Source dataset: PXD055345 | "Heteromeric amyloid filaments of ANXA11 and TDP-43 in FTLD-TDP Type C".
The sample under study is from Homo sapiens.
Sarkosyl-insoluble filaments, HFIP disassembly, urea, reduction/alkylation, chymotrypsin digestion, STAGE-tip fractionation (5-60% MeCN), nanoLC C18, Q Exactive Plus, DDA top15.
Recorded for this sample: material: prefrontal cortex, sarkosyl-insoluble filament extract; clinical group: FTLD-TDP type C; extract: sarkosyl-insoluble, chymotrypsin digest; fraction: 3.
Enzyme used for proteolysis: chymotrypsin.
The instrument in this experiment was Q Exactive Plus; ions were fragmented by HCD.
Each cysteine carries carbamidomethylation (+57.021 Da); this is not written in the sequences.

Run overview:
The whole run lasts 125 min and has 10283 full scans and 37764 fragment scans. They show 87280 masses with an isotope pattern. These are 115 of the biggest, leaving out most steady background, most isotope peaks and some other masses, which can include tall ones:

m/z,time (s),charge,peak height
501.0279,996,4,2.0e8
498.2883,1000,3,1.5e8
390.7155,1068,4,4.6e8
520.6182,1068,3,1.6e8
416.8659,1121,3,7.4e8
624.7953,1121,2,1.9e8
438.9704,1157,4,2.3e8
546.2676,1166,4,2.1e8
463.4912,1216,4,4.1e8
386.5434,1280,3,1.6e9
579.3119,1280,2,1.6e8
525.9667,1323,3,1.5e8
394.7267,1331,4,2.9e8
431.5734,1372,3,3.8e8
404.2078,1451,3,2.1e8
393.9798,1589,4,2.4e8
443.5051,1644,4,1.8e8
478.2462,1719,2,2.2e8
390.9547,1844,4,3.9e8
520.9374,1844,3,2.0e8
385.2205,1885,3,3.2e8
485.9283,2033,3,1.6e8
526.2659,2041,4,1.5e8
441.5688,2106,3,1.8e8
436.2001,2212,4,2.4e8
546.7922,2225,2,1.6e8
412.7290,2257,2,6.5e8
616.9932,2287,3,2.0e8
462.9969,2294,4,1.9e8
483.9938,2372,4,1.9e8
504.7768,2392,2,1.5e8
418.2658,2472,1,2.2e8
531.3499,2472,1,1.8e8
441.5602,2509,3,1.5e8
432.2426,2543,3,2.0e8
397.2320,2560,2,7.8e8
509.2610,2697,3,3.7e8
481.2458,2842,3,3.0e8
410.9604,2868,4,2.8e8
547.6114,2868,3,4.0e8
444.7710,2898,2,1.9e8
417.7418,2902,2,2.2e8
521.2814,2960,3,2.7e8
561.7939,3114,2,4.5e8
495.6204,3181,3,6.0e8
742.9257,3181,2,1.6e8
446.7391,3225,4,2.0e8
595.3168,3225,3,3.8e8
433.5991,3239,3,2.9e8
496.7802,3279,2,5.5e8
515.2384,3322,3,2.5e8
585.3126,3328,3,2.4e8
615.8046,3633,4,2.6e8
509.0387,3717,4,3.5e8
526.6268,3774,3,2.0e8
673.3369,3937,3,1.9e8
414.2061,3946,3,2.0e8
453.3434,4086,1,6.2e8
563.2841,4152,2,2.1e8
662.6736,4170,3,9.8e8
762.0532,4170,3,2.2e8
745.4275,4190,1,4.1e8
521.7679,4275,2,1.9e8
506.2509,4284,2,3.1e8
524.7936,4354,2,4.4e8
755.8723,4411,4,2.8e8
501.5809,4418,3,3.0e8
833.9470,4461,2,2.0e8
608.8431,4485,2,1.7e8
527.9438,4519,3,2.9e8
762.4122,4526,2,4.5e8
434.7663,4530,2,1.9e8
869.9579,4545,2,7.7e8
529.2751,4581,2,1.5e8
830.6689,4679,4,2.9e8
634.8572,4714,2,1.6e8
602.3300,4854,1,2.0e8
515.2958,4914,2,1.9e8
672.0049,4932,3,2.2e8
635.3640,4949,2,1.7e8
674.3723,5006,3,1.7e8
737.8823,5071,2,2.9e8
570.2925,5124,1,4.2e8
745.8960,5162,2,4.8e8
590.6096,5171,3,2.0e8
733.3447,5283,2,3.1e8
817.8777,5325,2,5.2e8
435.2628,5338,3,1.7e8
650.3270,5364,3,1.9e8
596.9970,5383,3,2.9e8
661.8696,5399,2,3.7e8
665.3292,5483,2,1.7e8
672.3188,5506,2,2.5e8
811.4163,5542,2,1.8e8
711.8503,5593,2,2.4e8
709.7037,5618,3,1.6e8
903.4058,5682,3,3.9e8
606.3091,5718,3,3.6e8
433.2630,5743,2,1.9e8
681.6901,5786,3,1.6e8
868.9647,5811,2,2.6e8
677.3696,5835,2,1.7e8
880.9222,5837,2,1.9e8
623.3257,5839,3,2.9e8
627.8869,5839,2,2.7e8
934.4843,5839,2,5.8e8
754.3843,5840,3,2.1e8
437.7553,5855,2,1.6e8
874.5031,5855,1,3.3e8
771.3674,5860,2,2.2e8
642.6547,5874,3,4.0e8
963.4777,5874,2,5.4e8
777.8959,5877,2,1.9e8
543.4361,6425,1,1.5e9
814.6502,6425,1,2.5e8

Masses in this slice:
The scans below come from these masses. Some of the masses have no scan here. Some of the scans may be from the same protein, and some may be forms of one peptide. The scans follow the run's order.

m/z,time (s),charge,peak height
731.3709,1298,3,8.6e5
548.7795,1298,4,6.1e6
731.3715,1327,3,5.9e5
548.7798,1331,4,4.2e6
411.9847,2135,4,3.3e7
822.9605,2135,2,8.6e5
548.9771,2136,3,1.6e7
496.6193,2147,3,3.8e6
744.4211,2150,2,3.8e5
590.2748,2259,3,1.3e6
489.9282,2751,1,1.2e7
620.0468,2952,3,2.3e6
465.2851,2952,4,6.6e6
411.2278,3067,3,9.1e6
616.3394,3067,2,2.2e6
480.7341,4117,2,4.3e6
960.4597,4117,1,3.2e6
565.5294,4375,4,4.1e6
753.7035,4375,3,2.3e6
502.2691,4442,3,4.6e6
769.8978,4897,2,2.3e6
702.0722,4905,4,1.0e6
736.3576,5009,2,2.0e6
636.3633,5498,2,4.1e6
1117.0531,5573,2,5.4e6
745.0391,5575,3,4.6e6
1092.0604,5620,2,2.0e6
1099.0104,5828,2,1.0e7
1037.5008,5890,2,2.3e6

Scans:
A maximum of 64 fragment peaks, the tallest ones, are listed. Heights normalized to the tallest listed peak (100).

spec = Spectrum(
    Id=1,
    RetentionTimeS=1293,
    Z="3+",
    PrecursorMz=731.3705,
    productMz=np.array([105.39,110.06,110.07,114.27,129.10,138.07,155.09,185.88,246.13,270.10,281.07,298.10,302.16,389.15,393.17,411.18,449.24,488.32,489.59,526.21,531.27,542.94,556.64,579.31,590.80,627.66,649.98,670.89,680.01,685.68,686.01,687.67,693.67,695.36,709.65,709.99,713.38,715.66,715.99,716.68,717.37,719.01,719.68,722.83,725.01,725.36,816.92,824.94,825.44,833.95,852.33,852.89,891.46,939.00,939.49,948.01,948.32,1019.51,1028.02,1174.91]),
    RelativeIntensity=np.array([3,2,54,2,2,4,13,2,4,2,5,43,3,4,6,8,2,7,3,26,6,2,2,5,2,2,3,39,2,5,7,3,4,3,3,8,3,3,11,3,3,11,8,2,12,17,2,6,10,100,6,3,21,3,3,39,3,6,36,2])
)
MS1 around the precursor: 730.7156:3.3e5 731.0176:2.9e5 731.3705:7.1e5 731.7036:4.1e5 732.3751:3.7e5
Assignments: H immonium at 110.07 | a2 at 270.10 | b2 at 298.10 | int. CID at 389.15 | b3-H2O at 393.17 | b3 at 411.18 | y4 at 488.32 | b4 at 526.21 | y11^2 at 670.89 | y17^3 at 685.68 | y17^3 isotope at 686.01 | p-H2O^3 at 725.36 | y14-H2O^2 at 824.94 | y14-NH3^2 at 825.44 | y14^2 at 833.95 | b7 at 852.33 | b14^2 at 852.89 | y15^2 at 891.46 | y16-H2O^2 at 939.00 | y16-NH3^2 at 939.49 | y16^2 at 948.01 | y17-NH3^2 at 1019.51 | y17^2 at 1028.02
Ranking:
1. HCIDPNDSKHKRTDRSIL (probable)

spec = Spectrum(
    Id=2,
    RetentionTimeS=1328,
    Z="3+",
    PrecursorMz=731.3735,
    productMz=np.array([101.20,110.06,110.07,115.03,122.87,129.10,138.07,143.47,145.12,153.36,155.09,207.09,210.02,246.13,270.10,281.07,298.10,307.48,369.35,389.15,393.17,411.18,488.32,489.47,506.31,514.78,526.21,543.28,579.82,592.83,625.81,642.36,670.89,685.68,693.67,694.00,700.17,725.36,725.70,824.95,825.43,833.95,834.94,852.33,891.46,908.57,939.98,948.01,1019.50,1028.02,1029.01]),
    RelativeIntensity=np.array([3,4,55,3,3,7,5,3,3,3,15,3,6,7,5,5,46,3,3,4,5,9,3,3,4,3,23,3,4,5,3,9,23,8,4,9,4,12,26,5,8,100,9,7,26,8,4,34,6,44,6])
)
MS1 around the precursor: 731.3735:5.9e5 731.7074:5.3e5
The same precursor as scan 1. Recurring here: that scan's b7, y4, y11^2, y14^2, y15^2, y16^2, y17^2 and y17^3.
Assignments: H immonium at 110.07 | a2 at 270.10 | b2 at 298.10 | int. CID at 389.15 | b3-H2O at 393.17 | b3 at 411.18 | y4 at 488.32 | b4 at 526.21 | y11^2 at 670.89 | y17^3 at 685.68 | p-H2O^3 at 725.36 | p-NH3^3 at 725.70 | y14-H2O^2 at 824.95 | y14-NH3^2 at 825.43 | y14^2 at 833.95 | b7 at 852.33 | y15^2 at 891.46 | y16^2 at 948.01 | y17-NH3^2 at 1019.50 | y17^2 at 1028.02
Ranking:
1. HCIDPNDSKHKRTDRSIL (probable)

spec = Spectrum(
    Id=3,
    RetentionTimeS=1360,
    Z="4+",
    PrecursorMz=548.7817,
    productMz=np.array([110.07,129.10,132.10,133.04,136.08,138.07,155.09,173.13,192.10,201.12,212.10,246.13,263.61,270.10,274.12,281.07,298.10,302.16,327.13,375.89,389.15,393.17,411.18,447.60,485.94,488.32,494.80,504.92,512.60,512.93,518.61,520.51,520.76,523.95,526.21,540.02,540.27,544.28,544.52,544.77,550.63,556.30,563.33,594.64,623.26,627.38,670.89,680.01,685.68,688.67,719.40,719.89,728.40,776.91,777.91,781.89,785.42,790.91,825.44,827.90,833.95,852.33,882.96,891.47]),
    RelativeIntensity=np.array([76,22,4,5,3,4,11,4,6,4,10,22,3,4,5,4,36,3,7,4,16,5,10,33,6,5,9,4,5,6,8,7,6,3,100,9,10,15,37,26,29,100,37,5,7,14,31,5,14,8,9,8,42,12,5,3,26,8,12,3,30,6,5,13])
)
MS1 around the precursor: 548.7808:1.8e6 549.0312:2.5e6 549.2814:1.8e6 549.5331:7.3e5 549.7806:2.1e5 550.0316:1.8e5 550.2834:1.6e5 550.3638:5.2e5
The same neutral mass as scan 2, at another charge. Recurring here: scan 2's b3, b4, b7, y4, y11^2, y14^2, y15^2 and y17^3.
Assignments: H immonium at 110.07 | y1 at 132.10 | C(cam) immonium at 133.04 | int. SI-CO at 173.13 | int. SI at 201.12 | int. PN at 212.10 | int. CI-CO at 246.13 | b4^2 at 263.61 | a2 at 270.10 | int. CI at 274.12 | b2 at 298.10 | int. DPN at 327.13 | y9^3 at 375.89 | int. CID at 389.15 | b3-H2O at 393.17 | b3 at 411.18 | y11^3 at 447.60 | y12^3 at 485.94 | y4 at 488.32 | y8^2 at 494.80 | y13^3 at 523.95 | b4 at 526.21 | p-H2O^4 at 544.28 | p-NH3^4 at 544.52 | p-NH3^4 isotope at 544.77 | y14^3 at 556.30 | y9^2 at 563.33 | y15^3 at 594.64 | b5 at 623.26 | y10^2 at 627.38 | y11^2 at 670.89 | y17^3 at 685.68 | y12-H2O^2 at 719.40 | y12-NH3^2 at 719.89 | y12^2 at 728.40 | y13-NH3^2 at 776.91 | y13^2 at 785.42 | y14-NH3^2 at 825.44 | y14^2 at 833.95 | b7 at 852.33 | y15-NH3^2 at 882.96 | y15^2 at 891.47
Ranking:
1. HCIDPNDSKHKRTDRSIL (secure)

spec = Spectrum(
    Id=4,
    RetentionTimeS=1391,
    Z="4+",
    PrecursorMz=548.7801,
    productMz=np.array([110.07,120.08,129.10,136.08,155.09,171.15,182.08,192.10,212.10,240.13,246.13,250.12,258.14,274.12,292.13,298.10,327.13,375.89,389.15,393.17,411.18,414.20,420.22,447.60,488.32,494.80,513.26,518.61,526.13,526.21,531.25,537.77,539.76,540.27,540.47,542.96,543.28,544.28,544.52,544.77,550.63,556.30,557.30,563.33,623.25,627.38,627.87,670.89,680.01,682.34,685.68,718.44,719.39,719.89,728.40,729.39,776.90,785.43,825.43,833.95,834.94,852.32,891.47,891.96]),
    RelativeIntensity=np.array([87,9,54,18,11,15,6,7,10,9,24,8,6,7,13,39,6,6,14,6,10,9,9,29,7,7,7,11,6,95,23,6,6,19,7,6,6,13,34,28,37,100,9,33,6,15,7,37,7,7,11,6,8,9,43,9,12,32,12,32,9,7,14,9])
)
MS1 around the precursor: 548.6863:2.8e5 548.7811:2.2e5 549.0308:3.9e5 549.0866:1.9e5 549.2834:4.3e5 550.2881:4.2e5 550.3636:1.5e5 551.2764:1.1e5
Same neutral mass as scan 1, at another charge, but 2 min later. The peaks in common include scan 1's b3, b4, b7, y4, y11^2, y14^2, y15^2 and y17^3.
Assignments: H immonium at 110.07 | int. PN at 212.10 | int. CI-CO at 246.13 | int. CI at 274.12 | b2 at 298.10 | int. DPN at 327.13 | y9^3 at 375.89 | int. CID at 389.15 | b3-H2O at 393.17 | b3 at 411.18 | y11^3 at 447.60 | y4 at 488.32 | y8^2 at 494.80 | b4 at 526.21 | p-H2O^4 at 544.28 | p-NH3^4 at 544.52 | p-NH3^4 isotope at 544.77 | y14^3 at 556.30 | y9^2 at 563.33 | b5 at 623.25 | y10^2 at 627.38 | y11^2 at 670.89 | y17^3 at 685.68 | y12-H2O^2 at 719.39 | y12-NH3^2 at 719.89 | y12^2 at 728.40 | y13-NH3^2 at 776.90 | y13^2 at 785.43 | y14-NH3^2 at 825.43 | y14^2 at 833.95 | b7 at 852.32 | y15^2 at 891.47
Ranking:
1. HCIDPNDSKHKRTDRSIL (secure)

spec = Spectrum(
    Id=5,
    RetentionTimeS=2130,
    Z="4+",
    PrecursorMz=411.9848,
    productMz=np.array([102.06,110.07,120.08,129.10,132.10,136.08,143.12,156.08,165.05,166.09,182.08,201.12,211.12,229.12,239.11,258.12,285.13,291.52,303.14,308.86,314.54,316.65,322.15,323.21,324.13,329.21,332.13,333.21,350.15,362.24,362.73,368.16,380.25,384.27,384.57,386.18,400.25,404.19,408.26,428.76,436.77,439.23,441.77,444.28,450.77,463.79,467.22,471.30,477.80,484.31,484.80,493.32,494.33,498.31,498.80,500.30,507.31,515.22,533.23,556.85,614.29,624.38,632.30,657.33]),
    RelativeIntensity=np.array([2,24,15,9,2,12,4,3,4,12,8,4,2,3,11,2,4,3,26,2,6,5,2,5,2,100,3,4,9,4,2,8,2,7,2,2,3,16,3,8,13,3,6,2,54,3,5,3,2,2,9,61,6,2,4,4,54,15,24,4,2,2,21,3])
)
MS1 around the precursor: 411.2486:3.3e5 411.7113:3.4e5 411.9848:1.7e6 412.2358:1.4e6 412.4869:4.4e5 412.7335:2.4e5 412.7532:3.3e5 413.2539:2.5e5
Assignments: E immonium at 102.06 | H immonium at 110.07 | F immonium at 120.08 | y1 at 166.09 | int. VE-CO at 201.12 | int. TH-CO at 211.12 | int. VE at 229.12 | int. TH at 239.11 | y4-H2O^2 at 258.12 | y2-H2O at 285.13 | y2 at 303.14 | y5^2 at 316.65 | int. ETH-H2O at 350.15 | b6-H2O^2 at 362.73 | int. ETH at 368.16 | int. RVK at 384.27 | y3 at 404.19 | b8-H2O^2 at 441.77 | b8^2 at 450.77 | int. VETH at 467.22 | b9-H2O^2 at 498.31 | b9-NH3^2 at 498.80 | b9^2 at 507.31 | y4-H2O at 515.22 | y4 at 533.23 | b10^2 at 556.85 | y5-H2O at 614.29 | y5 at 632.30
Ranking:
1. RTRVKTTGIVETHF (probable)

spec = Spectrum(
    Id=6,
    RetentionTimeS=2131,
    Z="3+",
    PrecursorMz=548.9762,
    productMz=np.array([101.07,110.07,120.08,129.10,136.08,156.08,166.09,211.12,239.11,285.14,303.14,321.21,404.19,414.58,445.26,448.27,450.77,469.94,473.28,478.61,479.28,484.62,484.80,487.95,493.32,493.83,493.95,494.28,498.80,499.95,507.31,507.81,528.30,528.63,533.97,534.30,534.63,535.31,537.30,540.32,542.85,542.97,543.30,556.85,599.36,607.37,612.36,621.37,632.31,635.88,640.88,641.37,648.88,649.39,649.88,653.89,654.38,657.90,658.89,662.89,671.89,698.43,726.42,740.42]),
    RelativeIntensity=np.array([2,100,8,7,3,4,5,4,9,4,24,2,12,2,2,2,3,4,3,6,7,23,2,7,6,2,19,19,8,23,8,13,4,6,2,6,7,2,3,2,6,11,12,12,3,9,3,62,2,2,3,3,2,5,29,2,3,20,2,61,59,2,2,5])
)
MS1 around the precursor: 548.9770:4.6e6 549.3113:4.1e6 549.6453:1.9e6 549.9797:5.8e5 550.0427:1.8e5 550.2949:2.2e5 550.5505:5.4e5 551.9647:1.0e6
Same neutral mass as scan 5, in a different charge state and at about the same time. Shared peaks include that scan's b8^2, b9^2, b10^2, y1, y2, y3 and y5.
Assignments: H immonium at 110.07 | F immonium at 120.08 | y1 at 166.09 | int. TH-CO at 211.12 | int. TH at 239.11 | y2-H2O at 285.14 | y2 at 303.14 | b5^2 at 321.21 | y3 at 404.19 | b8^2 at 450.77 | b9-NH3^2 at 498.80 | b9^2 at 507.31 | p-H2O^3 at 542.97 | p-NH3^3 at 543.30 | b10^2 at 556.85 | b11-H2O^2 at 612.36 | b11^2 at 621.37 | y5 at 632.31 | b12-H2O^2 at 662.89 | b12^2 at 671.89 | b13^2 at 740.42
Ranking:
1. RTRVKTTGIVETHF (secure)

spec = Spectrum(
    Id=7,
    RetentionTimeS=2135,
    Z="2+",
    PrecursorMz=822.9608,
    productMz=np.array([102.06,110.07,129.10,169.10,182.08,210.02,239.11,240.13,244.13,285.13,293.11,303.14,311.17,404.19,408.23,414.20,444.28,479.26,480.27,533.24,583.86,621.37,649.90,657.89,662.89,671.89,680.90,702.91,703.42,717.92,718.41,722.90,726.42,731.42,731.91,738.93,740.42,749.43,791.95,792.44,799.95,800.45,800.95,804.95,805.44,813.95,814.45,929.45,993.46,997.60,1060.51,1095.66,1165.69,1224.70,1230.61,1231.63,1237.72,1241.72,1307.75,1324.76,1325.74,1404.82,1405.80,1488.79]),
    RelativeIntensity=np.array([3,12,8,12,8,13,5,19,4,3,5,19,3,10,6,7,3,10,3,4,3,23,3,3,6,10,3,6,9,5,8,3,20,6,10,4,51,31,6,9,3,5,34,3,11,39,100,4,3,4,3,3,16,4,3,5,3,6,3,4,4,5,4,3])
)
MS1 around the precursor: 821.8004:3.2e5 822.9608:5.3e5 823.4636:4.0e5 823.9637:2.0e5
The same neutral mass as scan 6, at another charge and at about the same time. Shared peaks include scan 6's b11^2, b12^2, b13^2, y2 and y3.
Assignments: E immonium at 102.06 | H immonium at 110.07 | int. TH at 239.11 | y2-H2O at 285.13 | y2 at 303.14 | y3 at 404.19 | y4 at 533.24 | b11^2 at 621.37 | b12-H2O^2 at 662.89 | b12^2 at 671.89 | b13-H2O^2 at 731.42 | b13-NH3^2 at 731.91 | b13^2 at 740.42 | p-H2O^2 at 813.95 | p-NH3^2 at 814.45 | b10-NH3 at 1095.66 | b11-NH3 at 1224.70 | b11 at 1241.72 | b12-H2O at 1324.76 | b12-NH3 at 1325.74 | y13 at 1488.79
Ranking:
1. RTRVKTTGIVETHF (probable)

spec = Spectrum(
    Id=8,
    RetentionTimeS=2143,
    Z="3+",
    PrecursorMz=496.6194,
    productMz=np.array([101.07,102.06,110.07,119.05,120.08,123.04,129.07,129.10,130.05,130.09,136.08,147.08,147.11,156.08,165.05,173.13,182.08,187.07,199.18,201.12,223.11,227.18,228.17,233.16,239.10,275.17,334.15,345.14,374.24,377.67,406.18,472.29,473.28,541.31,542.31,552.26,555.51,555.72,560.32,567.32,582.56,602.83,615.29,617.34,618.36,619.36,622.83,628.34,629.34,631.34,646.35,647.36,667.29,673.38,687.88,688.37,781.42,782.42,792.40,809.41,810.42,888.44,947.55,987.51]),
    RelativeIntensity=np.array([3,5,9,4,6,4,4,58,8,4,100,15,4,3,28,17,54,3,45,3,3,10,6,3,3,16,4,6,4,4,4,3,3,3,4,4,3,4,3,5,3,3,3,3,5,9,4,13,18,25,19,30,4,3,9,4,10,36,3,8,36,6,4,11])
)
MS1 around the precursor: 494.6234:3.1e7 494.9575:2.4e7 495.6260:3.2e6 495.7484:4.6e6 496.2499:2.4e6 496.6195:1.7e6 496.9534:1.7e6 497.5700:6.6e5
Assignments: Q immonium at 101.07 | E immonium at 102.06 | y1-H2O at 129.07 | y1-NH3 at 130.05 | y1 at 147.08 | a2 at 199.18 | b2 at 227.18 | y2 at 275.17 | y3 at 374.24 | y11^2 at 567.32 | y12^2 at 602.83 | y13-NH3^2 at 622.83 | y13^2 at 631.34 | y14^2 at 687.88 | y9 at 947.55
Ranking:
1. LLGAGESGKSTIVKQ (secure)

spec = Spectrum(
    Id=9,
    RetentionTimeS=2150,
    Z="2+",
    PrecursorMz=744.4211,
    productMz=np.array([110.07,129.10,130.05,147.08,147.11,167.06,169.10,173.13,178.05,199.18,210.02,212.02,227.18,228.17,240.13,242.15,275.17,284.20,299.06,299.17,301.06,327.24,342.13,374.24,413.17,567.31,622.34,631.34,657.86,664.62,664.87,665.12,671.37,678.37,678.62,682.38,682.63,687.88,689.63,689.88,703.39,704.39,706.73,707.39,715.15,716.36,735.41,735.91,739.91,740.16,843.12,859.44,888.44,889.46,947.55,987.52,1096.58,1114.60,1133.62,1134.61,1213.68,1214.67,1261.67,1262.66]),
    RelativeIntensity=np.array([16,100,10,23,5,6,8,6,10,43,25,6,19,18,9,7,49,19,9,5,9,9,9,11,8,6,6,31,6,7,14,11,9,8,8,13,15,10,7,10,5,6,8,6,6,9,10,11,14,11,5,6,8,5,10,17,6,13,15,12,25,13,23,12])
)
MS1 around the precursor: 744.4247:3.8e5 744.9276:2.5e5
The same neutral mass as scan 8, at another charge and at about the same time. Shared peaks include that scan's b2, y1, y2, y3, y9, y11^2, y13^2 and y14^2.
Assignments: y1-NH3 at 130.05 | y1 at 147.08 | a2 at 199.18 | b2 at 227.18 | int. LGA at 242.15 | y2 at 275.17 | b3 at 284.20 | int. LGAG at 299.17 | y3 at 374.24 | y11^2 at 567.31 | y13-H2O^2 at 622.34 | y13^2 at 631.34 | y14^2 at 687.88 | p-H2O^2 at 735.41 | p-NH3^2 at 735.91 | y9 at 947.55 | b12 at 1114.60 | y11 at 1133.62 | b13 at 1213.68 | y13 at 1261.67
Ranking:
1. LLGAGESGKSTIVKQ (probable)

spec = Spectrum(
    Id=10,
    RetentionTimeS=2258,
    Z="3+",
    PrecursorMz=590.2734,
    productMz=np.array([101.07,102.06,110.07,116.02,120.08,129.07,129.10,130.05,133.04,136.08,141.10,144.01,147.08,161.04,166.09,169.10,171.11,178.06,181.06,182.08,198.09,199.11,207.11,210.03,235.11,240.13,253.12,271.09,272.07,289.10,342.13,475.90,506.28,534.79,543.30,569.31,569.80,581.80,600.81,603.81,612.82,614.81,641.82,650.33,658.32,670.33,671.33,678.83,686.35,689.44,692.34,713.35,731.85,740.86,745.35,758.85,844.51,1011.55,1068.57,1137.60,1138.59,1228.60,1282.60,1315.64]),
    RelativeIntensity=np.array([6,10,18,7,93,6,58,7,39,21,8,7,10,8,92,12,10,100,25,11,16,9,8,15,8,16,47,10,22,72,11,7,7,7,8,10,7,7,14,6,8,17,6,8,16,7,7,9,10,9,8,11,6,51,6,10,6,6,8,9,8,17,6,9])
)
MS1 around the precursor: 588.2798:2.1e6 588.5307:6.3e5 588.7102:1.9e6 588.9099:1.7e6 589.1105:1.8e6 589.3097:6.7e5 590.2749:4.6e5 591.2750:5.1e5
Assignments: Q immonium at 101.07 | E immonium at 102.06 | F immonium at 120.08 | a1 at 133.04 | y1 at 166.09 | int. PT-CO at 171.11 | int. PT at 199.11 | y2-H2O at 235.11 | y2 at 253.12 | b2-H2O at 271.09 | b2-NH3 at 272.07 | b2 at 289.10 | y12^2 at 641.82 | b12^2 at 650.33 | b13-NH3^2 at 670.33 | b13^2 at 678.83 | y13^2 at 692.34 | y14-H2O^2 at 731.85 | y14^2 at 740.86 | b14^2 at 758.85 | y12 at 1282.60
Ranking:
1. CQPTGGKARLTEGCSF (probable)

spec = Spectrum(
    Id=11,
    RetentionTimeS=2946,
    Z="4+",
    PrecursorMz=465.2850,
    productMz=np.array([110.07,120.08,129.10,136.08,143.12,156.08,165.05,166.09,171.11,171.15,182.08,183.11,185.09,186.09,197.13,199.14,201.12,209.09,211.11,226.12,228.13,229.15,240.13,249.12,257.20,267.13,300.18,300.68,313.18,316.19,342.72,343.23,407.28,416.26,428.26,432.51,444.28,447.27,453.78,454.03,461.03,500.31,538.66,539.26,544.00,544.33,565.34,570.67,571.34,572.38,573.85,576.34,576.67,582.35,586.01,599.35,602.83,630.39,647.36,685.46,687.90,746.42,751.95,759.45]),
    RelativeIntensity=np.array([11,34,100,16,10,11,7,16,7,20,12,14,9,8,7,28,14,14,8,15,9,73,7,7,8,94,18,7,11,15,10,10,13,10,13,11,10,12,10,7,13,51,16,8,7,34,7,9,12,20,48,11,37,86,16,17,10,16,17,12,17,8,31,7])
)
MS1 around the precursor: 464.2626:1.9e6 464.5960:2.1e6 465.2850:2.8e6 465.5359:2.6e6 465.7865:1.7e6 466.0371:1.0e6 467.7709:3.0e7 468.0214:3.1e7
Assignments: F immonium at 120.08 | int. SP at 185.09 | b2-NH3 at 211.11 | b2 at 228.13 | y2 at 229.15 | int. KK at 257.20 | y3 at 316.19 | y6^2 at 343.23 | y7^2 at 407.28 | y4 at 444.28 | p-NH3^4 at 461.03 | y9^2 at 500.31 | b14^3 at 544.00 | y14^3 at 544.33 | y10-NH3^2 at 565.34 | y5 at 572.38 | y10^2 at 573.85 | b15^3 at 576.34 | y15^3 at 582.35 | b5 at 599.35 | y11^2 at 630.39 | y6 at 685.46 | y12^2 at 687.90 | y13^2 at 751.95
Ranking:
1. LNKKDLFGEKIKKSPL (secure)

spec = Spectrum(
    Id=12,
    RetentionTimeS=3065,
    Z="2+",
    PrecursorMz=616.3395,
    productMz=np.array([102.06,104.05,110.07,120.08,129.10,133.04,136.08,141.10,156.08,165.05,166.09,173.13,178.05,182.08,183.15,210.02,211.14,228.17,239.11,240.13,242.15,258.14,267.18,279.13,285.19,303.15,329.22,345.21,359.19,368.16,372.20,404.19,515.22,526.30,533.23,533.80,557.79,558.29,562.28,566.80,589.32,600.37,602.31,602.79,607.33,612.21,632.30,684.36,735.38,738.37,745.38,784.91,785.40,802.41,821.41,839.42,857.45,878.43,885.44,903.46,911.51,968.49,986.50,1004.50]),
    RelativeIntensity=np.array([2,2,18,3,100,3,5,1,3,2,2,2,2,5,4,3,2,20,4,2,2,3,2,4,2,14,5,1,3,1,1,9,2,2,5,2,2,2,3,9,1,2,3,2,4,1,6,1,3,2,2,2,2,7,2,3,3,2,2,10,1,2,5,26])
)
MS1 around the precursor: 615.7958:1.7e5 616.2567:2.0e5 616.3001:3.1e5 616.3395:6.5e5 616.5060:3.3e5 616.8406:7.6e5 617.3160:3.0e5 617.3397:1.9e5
Against scan 6, the neutral mass is about 413.24 Da lighter. The peaks in common include scan 6's y1, y2, y3 and y5. Shifted by that mass, divided by the ion's charge: that scan's b13^2 to 533.80 (b10^2 here).
Assignments: E immonium at 102.06 | H immonium at 110.07 | F immonium at 120.08 | y1 at 166.09 | b2-NH3 at 211.14 | b2 at 228.17 | int. TH at 239.11 | y2 at 303.15 | b3 at 329.22 | int. ETH at 368.16 | y3 at 404.19 | y4-H2O at 515.22 | y4 at 533.23 | b10^2 at 533.80 | y10-H2O^2 at 557.79 | y10-NH3^2 at 558.29 | y10^2 at 566.80 | b6 at 600.37 | p-H2O^2 at 607.33 | y5 at 632.30 | y6 at 745.38 | y7 at 802.41 | y8-H2O at 885.44 | y8 at 903.46 | b9-H2O at 911.51 | y9-H2O at 986.50 | y9 at 1004.50
Ranking:
1. VKTTGIVETHF (secure)

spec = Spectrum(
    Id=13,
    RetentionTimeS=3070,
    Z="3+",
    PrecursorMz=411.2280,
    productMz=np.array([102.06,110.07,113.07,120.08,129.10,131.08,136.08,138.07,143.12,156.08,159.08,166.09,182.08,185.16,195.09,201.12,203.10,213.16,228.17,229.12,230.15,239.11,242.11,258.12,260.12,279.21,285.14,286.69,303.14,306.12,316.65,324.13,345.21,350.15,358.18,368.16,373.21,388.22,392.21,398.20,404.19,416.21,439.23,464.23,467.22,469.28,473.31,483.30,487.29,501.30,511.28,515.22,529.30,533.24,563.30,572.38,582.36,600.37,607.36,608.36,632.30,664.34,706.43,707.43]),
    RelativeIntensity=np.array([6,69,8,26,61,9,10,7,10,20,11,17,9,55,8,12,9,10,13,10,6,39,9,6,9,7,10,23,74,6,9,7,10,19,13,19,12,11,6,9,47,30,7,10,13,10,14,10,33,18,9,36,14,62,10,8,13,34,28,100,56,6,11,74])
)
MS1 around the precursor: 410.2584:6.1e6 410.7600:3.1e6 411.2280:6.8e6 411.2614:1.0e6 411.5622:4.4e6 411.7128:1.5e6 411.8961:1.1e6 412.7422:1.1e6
The same neutral mass as scan 12, at another charge and at about the same time. Recurring here: that scan's b2, b6, y1, y2, y3, y4 and y5.
Assignments: E immonium at 102.06 | H immonium at 110.07 | F immonium at 120.08 | y1 at 166.09 | b2 at 228.17 | int. TTG-H2O at 242.11 | y4-H2O^2 at 258.12 | int. TTG at 260.12 | y2-H2O at 285.14 | y2 at 303.14 | y5^2 at 316.65 | int. ETH-H2O at 350.15 | int. ETH at 368.16 | int. TTGI at 373.21 | int. KTTG at 388.22 | y3 at 404.19 | b5-H2O at 469.28 | b5 at 487.29 | y4-H2O at 515.22 | y4 at 533.24 | a6 at 572.38 | b6-H2O at 582.36 | b6 at 600.37 | y5 at 632.30
Ranking:
1. VKTTGIVETHF (secure)

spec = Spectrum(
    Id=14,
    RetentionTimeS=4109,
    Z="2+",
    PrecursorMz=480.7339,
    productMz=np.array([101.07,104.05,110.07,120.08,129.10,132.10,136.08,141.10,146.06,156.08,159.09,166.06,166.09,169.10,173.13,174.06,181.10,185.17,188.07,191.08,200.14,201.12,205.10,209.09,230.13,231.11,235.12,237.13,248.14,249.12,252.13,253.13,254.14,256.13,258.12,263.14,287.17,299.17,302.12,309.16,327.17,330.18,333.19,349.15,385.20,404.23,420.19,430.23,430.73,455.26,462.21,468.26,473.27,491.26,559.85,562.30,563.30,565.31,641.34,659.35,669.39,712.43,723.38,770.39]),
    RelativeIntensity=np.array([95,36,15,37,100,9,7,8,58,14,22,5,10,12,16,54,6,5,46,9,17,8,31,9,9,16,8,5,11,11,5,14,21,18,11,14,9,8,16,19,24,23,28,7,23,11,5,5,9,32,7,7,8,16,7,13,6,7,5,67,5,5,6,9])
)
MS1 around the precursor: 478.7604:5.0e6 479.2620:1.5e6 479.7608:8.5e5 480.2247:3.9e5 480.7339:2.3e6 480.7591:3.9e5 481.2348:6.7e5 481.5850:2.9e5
Assignments: Q immonium at 101.07 | M immonium at 104.05 | a1 at 146.06 | W immonium at 159.09 | b1 at 174.06 | y1 at 205.10 | int. PAS at 256.13 | int. SAK at 287.17 | b2 at 302.12 | int. PASA at 327.17 | y6^2 at 330.18 | y2 at 333.19 | y7-H2O^2 at 385.20 | y3 at 404.23 | int. PASAK at 455.26 | y4 at 491.26 | y5 at 562.30 | y6-H2O at 641.34 | y6 at 659.35 | y7-NH3 at 770.39
Ranking:
1. (ac)-MQPASAKW (secure)

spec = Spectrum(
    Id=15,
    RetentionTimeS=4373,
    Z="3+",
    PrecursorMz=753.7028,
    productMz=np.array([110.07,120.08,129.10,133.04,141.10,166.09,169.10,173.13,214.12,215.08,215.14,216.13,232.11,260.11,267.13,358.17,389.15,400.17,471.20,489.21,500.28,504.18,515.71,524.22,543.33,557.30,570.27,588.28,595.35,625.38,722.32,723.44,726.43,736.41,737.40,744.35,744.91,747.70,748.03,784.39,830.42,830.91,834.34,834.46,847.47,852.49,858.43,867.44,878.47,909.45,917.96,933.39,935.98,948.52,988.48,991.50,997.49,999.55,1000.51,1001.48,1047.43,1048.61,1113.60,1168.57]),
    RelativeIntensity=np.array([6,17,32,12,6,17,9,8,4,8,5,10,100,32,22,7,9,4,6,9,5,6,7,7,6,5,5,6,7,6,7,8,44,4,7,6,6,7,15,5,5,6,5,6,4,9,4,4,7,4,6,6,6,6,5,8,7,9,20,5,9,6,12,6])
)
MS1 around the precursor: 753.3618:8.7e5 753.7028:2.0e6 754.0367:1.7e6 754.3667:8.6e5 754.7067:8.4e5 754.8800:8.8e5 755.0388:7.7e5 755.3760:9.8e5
Assignments: F immonium at 120.08 | a1 at 133.04 | y1 at 166.09 | int. VN at 214.12 | int. LT at 215.14 | int. SK at 216.13 | a2 at 232.11 | b2 at 260.11 | y2 at 267.13 | b3 at 389.15 | y8^2 at 500.28 | b4 at 504.18 | b9-NH3^2 at 515.71 | b9^2 at 524.22 | y9^2 at 557.30 | y5 at 595.35 | y6 at 723.44 | p-H2O^3 at 747.70 | p-NH3^3 at 748.03 | y7-H2O at 834.46 | y7 at 852.49 | y15^2 at 878.47 | b8 at 933.39 | y16^2 at 935.98 | b17-NH3^2 at 988.48 | y17-H2O^2 at 991.50 | y8 at 999.55 | y17^2 at 1000.51 | b9 at 1047.43 | y9 at 1113.60
Ranking:
1. CVEDSKDVNVNFEKSKLTF (secure)

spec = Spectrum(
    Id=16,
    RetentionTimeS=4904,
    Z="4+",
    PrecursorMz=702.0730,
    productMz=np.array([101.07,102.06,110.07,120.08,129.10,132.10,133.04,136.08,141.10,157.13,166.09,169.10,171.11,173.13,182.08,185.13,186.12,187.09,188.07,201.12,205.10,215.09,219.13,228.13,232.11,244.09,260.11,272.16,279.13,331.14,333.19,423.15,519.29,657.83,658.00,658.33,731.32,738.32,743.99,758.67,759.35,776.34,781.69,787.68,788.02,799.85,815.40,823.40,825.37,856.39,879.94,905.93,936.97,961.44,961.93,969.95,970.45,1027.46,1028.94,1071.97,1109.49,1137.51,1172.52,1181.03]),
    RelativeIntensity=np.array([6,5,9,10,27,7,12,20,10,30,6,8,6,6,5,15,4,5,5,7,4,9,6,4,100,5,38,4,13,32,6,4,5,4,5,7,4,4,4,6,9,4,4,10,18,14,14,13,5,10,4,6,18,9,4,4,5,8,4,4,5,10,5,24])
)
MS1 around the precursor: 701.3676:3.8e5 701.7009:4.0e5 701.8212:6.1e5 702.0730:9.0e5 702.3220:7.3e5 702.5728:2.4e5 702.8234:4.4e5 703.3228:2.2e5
Assignments: Q immonium at 101.07 | E immonium at 102.06 | H immonium at 110.07 | y1 at 132.10 | a1 at 133.04 | Y immonium at 136.08 | int. AL-CO at 157.13 | int. VA at 171.11 | int. AL at 185.13 | y2-H2O at 201.12 | y2 at 219.13 | int. QV at 228.13 | a2 at 232.11 | int. DQ at 244.09 | b2 at 260.11 | int. ALS at 272.16 | b3 at 331.14 | int. SGYD at 423.15 | y12^2 at 731.32 | y19^3 at 758.67 | y20^3 at 787.68 | y20^3 isotope at 788.02 | y13^2 at 799.85 | y21^3 at 825.37 | y14^2 at 856.39 | y15^2 at 905.93 | y16-NH3^2 at 961.44 | y16^2 at 969.95 | y8-NH3 at 970.45 | y17^2 at 1027.46 | y19^2 at 1137.51 | y20-NH3^2 at 1172.52 | y20^2 at 1181.03
Ranking:
1. CVALSGYDQVLHEDETTNRMHESL with an M+1 precursor (secure)

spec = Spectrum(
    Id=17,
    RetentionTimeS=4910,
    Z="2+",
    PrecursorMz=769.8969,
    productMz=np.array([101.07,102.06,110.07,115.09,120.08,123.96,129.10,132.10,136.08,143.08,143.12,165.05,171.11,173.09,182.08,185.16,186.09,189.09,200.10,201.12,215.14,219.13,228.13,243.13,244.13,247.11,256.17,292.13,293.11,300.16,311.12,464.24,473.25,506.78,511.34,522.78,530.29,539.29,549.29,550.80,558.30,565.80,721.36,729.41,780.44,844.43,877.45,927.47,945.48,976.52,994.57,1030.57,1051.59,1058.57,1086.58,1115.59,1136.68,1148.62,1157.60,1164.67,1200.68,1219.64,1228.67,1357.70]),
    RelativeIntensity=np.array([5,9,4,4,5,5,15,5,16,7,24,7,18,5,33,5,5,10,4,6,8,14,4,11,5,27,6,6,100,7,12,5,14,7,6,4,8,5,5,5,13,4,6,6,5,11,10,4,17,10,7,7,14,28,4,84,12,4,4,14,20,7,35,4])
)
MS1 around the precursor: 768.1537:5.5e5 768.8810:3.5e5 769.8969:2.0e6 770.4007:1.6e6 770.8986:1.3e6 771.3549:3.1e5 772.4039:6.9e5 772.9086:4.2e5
Assignments: E immonium at 102.06 | a2 at 115.09 | Y immonium at 136.08 | b2 at 143.08 | int. LG-CO at 143.12 | int. LG at 171.11 | y1 at 182.08 | int. TL at 215.14 | int. IE at 243.13 | b3 at 256.17 | y2-H2O at 293.11 | int. GIE at 300.16 | y2 at 311.12 | b9-H2O^2 at 464.24 | b9^2 at 473.25 | b5 at 511.34 | b11-H2O^2 at 549.29 | b11^2 at 558.30 | b7 at 729.41 | b8-CH4SO at 780.44 | b8 at 844.43 | b9-H2O at 927.47 | b9 at 945.48 | b10-CH4SO at 994.57 | a10 at 1030.57 | b11-CH4SO at 1051.59 | b10 at 1058.57 | b11 at 1115.59 | b12-CH4SO at 1164.67 | a12 at 1200.68 | y11-CH4SO at 1219.64 | b12 at 1228.67 | b13 at 1357.70
Ranking:
1. AAIVRAM(ox)DTLGIEY (secure)

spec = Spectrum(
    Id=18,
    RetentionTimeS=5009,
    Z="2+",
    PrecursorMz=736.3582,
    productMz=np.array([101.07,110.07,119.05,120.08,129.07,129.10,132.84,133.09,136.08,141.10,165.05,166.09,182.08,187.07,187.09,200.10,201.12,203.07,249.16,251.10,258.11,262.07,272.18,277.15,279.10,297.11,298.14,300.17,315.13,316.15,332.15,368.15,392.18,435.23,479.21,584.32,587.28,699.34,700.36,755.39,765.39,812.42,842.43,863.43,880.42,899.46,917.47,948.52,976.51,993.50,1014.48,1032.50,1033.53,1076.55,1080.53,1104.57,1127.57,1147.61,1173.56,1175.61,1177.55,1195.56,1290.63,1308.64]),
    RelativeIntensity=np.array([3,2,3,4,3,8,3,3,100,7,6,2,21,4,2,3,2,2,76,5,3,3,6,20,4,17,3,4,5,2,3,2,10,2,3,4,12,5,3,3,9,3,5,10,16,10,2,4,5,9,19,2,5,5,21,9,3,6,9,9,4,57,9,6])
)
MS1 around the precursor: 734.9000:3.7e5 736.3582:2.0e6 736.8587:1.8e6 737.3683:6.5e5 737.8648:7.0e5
Assignments: int. GA-CO at 101.07 | int. GA at 129.07 | Y immonium at 136.08 | y1 at 182.08 | int. AD at 187.07 | int. GAA at 200.10 | int. SL at 201.12 | int. DS at 203.07 | a2 at 249.16 | int. AAD at 258.11 | b2 at 277.15 | y2-H2O at 279.10 | y2 at 297.11 | int. LDS-H2O at 298.14 | int. GAAD at 315.13 | int. LDS at 316.15 | y3 at 368.15 | b3 at 392.18 | b4 at 479.21 | y7 at 765.39 | b7 at 863.43 | y8 at 880.42 | a8 at 948.52 | b8 at 976.51 | y9 at 993.50 | b9 at 1033.53 | y10 at 1080.53 | b10 at 1104.57 | a11 at 1147.61 | b11 at 1175.61 | y11-H2O at 1177.55 | y11 at 1195.56 | b12 at 1290.63 | y12 at 1308.64
Ranking:
1. YLDSLDRIGAADY (secure)

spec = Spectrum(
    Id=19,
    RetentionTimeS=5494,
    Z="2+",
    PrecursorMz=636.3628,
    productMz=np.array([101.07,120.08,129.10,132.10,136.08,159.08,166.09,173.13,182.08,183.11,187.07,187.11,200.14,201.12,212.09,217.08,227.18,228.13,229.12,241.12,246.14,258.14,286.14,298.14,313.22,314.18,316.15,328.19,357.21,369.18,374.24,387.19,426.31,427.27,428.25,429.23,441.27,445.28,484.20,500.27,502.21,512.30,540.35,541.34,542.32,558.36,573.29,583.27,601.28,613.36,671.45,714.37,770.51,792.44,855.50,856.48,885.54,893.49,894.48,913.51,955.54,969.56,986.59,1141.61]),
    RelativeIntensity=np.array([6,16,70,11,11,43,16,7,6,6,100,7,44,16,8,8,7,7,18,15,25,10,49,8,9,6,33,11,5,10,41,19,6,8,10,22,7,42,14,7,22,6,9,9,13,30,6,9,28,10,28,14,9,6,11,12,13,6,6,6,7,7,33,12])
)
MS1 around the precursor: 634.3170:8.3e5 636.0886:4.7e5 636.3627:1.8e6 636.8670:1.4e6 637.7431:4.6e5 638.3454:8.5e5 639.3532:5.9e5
Assignments: y1 at 132.10 | a2 at 159.08 | int. VT-CO at 173.13 | int. VT-H2O at 183.11 | b2 at 187.07 | int. AK at 200.14 | int. VT at 201.12 | int. TD at 217.08 | int. II at 227.18 | y2-H2O at 228.13 | y2-NH3 at 229.12 | y2 at 246.14 | a3 at 258.14 | b3 at 286.14 | int. VTD-H2O at 298.14 | int. IAK at 313.22 | int. AKN at 314.18 | int. VTD at 316.15 | int. DVI at 328.19 | y3-NH3 at 357.21 | b4-H2O at 369.18 | y3 at 374.24 | b4 at 387.19 | int. IIAK at 426.31 | y4-H2O at 427.27 | y4-NH3 at 428.25 | int. TDVI at 429.23 | int. DVII at 441.27 | y4 at 445.28 | b5-H2O at 484.20 | b5 at 502.21 | y5-NH3 at 541.34 | y5 at 558.36 | a6 at 573.29 | b6-H2O at 583.27 | b6 at 601.28 | y6 at 671.45 | b7 at 714.37 | y7 at 770.51 | y8 at 885.54 | y9-NH3 at 969.56 | y9 at 986.59
Ranking:
1. DAVTDVIIAKNL (secure)

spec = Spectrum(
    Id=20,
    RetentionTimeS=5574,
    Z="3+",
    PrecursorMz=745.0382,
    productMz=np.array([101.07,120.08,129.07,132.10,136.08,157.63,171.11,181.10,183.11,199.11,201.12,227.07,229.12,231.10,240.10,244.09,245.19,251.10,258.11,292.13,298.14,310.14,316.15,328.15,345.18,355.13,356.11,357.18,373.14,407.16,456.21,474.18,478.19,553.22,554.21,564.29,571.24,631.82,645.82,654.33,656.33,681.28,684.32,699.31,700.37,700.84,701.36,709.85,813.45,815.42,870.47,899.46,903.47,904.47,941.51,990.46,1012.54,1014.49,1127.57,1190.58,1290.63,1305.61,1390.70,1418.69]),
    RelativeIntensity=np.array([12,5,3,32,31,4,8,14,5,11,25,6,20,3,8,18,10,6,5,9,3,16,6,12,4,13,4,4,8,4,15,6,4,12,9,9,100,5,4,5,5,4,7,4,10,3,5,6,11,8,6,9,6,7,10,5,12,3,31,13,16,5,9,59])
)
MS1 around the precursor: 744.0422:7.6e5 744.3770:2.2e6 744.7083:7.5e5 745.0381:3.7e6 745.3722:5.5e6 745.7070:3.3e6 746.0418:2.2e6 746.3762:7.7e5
Assignments: Q immonium at 101.07 | int. GA at 129.07 | y1 at 132.10 | Y immonium at 136.08 | int. IG at 171.11 | int. PT-H2O at 181.10 | int. PT at 199.11 | a2 at 201.12 | b2 at 229.12 | int. TE at 231.10 | int. EQ-H2O at 240.10 | int. QD at 244.09 | y2 at 245.19 | int. EQ at 258.11 | int. YQ at 292.13 | b3-H2O at 298.14 | int. PTE-H2O at 310.14 | b3 at 316.15 | int. PTE at 328.15 | int. EQD-H2O at 355.13 | int. QDI at 357.18 | int. EQD at 373.14 | int. DYQ at 407.16 | int. QPTE at 456.21 | int. TEQD at 474.18 | int. ADYQ at 478.19 | b11^2 at 564.29 | int. PTEQD at 571.24 | b12^2 at 645.82 | int. PTEQDI at 684.32 | b6 at 700.37 | b13-H2O^2 at 700.84 | b13^2 at 709.85 | b7 at 813.45 | y7 at 815.42 | b8 at 870.47 | b9 at 941.51 | b10 at 1012.54 | b11 at 1127.57 | b12 at 1290.63 | a13 at 1390.70 | b13 at 1418.69
Ranking:
1. LDSLDRIGAADYQPTEQDIL (secure)

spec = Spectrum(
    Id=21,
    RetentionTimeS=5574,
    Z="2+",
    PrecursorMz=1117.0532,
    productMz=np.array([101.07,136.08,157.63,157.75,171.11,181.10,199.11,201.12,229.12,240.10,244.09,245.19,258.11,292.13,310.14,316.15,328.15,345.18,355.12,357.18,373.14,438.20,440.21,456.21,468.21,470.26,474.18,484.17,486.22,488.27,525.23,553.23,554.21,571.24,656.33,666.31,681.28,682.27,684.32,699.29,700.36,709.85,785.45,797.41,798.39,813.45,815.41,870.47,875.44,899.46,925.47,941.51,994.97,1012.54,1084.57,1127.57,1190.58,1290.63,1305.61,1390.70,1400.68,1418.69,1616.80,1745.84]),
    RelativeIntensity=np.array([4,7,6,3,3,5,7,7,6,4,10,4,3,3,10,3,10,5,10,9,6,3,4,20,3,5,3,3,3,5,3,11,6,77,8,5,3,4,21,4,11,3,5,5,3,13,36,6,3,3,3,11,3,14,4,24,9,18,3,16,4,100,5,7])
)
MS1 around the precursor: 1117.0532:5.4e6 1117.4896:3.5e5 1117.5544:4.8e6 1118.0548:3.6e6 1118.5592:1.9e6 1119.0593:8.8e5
Same neutral mass as scan 20, at another charge and at about the same time. The peaks in common include scan 20's b9, b10, b11, b12, b13, b13^2, y2 and y7.
Assignments: Q immonium at 101.07 | Y immonium at 136.08 | int. IG at 171.11 | int. PT-H2O at 181.10 | int. PT at 199.11 | a2 at 201.12 | b2 at 229.12 | int. EQ-H2O at 240.10 | int. QD at 244.09 | y2 at 245.19 | int. EQ at 258.11 | int. YQ at 292.13 | int. PTE-H2O at 310.14 | b3 at 316.15 | int. PTE at 328.15 | int. EQD-H2O at 355.12 | int. QDI at 357.18 | int. EQD at 373.14 | int. QPTE at 456.21 | y4-H2O at 470.26 | int. TEQD at 474.18 | int. EQDI at 486.22 | y4 at 488.27 | int. PTEQD at 571.24 | int. PTEQDI at 684.32 | b6 at 700.36 | b13^2 at 709.85 | a7 at 785.45 | y7-H2O at 797.41 | y7-NH3 at 798.39 | b7 at 813.45 | y7 at 815.41 | b8 at 870.47 | y8-H2O at 925.47 | b9 at 941.51 | b18^2 at 994.97 | b10 at 1012.54 | b11 at 1127.57 | b12 at 1290.63 | a13 at 1390.70 | b13-H2O at 1400.68 | b13 at 1418.69 | b15 at 1616.80 | b16 at 1745.84
Ranking:
1. LDSLDRIGAADYQPTEQDIL (secure)

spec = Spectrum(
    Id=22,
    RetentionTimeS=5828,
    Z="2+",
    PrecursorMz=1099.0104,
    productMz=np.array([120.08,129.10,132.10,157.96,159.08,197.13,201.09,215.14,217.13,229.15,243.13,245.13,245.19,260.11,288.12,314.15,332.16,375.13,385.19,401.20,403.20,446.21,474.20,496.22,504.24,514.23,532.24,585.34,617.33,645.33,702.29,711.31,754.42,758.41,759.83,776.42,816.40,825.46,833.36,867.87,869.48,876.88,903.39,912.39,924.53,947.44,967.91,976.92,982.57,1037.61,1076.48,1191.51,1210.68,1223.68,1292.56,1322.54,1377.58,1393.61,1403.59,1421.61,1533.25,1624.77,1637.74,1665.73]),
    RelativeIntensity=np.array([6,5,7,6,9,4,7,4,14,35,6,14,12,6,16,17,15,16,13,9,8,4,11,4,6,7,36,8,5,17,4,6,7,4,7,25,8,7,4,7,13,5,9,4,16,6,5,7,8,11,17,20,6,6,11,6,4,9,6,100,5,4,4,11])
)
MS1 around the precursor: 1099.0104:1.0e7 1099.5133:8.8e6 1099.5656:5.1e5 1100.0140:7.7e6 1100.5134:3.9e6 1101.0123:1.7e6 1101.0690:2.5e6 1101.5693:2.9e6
Assignments: F immonium at 120.08 | y1 at 132.10 | int. SA at 159.08 | int. AE at 201.09 | int. EL-CO at 215.14 | int. PF-CO at 217.13 | int. EL at 243.13 | int. PF at 245.13 | y2 at 245.19 | b2 at 260.11 | int. SAE at 288.12 | int. PFS at 332.16 | b3 at 375.13 | int. DVVS at 401.20 | int. PFSA at 403.20 | a4 at 446.21 | b4 at 474.20 | int. PFSAE at 532.24 | int. PFSAEL at 645.33 | b12-H2O^2 at 702.29 | b12^2 at 711.31 | y7-H2O at 758.41 | b13^2 at 759.83 | y7 at 776.42 | b7 at 816.40 | b14^2 at 833.36 | b15-H2O^2 at 867.87 | b15^2 at 876.88 | b16-H2O^2 at 903.39 | b8 at 947.44 | b17-H2O^2 at 967.91 | b17^2 at 976.92 | b9 at 1076.48 | b10 at 1191.51 | b11 at 1292.56 | a12 at 1393.61 | b12-H2O at 1403.59 | b12 at 1421.61 | y14 at 1624.77 | b14 at 1665.73
Ranking:
1. VCDVVSRMEDTEPFSAELL (secure)

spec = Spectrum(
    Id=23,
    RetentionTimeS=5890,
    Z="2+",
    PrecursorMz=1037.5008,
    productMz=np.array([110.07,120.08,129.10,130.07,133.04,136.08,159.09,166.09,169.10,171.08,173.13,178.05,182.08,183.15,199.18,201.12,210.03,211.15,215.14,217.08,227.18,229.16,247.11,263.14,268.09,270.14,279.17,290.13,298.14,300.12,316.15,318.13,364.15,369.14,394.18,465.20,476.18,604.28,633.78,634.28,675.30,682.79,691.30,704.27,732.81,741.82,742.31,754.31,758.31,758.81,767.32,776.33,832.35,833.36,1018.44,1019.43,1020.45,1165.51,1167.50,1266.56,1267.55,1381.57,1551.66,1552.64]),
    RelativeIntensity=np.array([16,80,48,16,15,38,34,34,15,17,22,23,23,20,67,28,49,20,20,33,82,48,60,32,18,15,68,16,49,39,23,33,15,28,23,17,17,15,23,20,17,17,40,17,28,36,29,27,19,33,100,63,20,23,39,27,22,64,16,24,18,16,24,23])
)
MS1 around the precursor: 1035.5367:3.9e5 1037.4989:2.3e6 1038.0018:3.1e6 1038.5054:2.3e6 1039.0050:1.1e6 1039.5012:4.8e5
Assignments: F immonium at 120.08 | C(cam) immonium at 133.04 | W immonium at 159.09 | y1 at 166.09 | y2 at 279.17 | b3-H2O at 298.14 | int. TDT-H2O at 300.12 | b3 at 316.15 | int. TDT at 318.13 | int. FTD at 364.15 | int. FTDT at 465.20 | b4 at 476.18 | b10^2 at 633.78 | b11^2 at 691.30 | b6 at 704.27 | b12-H2O^2 at 732.81 | b12^2 at 741.82 | b13-H2O^2 at 776.33 | b14-NH3^2 at 833.36 | b8 at 1018.44 | b9 at 1165.51 | b10 at 1266.56 | b13-H2O at 1551.66 | b13-NH3 at 1552.64
Ranking:
1. DSICNNKWFTDTSIILF (secure)

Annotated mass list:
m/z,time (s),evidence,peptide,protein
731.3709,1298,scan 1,HCIDPNDSKHKRTDRSIL,PTGES3
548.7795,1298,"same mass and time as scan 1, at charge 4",HCIDPNDSKHKRTDRSIL,PTGES3
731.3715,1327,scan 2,HCIDPNDSKHKRTDRSIL,PTGES3
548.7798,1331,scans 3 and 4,HCIDPNDSKHKRTDRSIL,PTGES3
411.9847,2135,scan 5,RTRVKTTGIVETHF,GNAO1 (or a close relative)
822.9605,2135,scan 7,RTRVKTTGIVETHF,GNAO1 (or a close relative)
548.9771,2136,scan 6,RTRVKTTGIVETHF,GNAO1 (or a close relative)
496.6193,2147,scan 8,LLGAGESGKSTIVKQ,GNAO1 (or a close relative)
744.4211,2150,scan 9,LLGAGESGKSTIVKQ,GNAO1 (or a close relative)
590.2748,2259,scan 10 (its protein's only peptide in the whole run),CQPTGGKARLTEGCSF,RPS27 (or a close relative) (rests on one peptide)
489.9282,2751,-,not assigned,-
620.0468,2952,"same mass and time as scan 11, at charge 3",LNKKDLFGEKIKKSPL,GNAO1
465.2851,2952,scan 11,LNKKDLFGEKIKKSPL,GNAO1
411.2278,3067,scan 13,VKTTGIVETHF,GNAO1 (or a close relative)
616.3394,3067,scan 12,VKTTGIVETHF,GNAO1 (or a close relative)
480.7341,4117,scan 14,(ac)-MQPASAKW,PTGES3
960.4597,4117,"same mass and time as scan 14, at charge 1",(ac)-MQPASAKW,PTGES3
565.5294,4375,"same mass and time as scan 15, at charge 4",CVEDSKDVNVNFEKSKLTF,PTGES3
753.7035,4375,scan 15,CVEDSKDVNVNFEKSKLTF,PTGES3
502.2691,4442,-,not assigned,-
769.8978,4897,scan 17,AAIVRAM(ox)DTLGIEY,GNAO1
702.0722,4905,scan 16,CVALSGYDQVLHEDETTNRMHESL with an M+1 precursor,GNAO1
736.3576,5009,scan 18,YLDSLDRIGAADY,GNAO1
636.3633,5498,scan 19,DAVTDVIIAKNL,a variant or close relative of GNAO1
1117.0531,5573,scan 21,LDSLDRIGAADYQPTEQDIL,GNAO1
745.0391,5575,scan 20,LDSLDRIGAADYQPTEQDIL,GNAO1
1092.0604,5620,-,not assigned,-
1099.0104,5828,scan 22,VCDVVSRMEDTEPFSAELL,GNAO1
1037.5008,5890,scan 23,DSICNNKWFTDTSIILF,a variant or close relative of GNAO1

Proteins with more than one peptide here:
- Scans 1, 2, 3, 4, 14 and 15: 3 peptides of Prostaglandin E synthase 3 (PTGES3, Q15185). These scans cover residues 1-8, 20-38 and 57-74 of its 160 residues.
- Scans 5, 6, 7, 8, 9, 11, 12, 13, 16, 17, 18, 19, 20, 21, 22 and 23: 11 peptides of Guanine nucleotide-binding protein G(o) subunit alpha (GNAO1, P09471) or of its close relatives.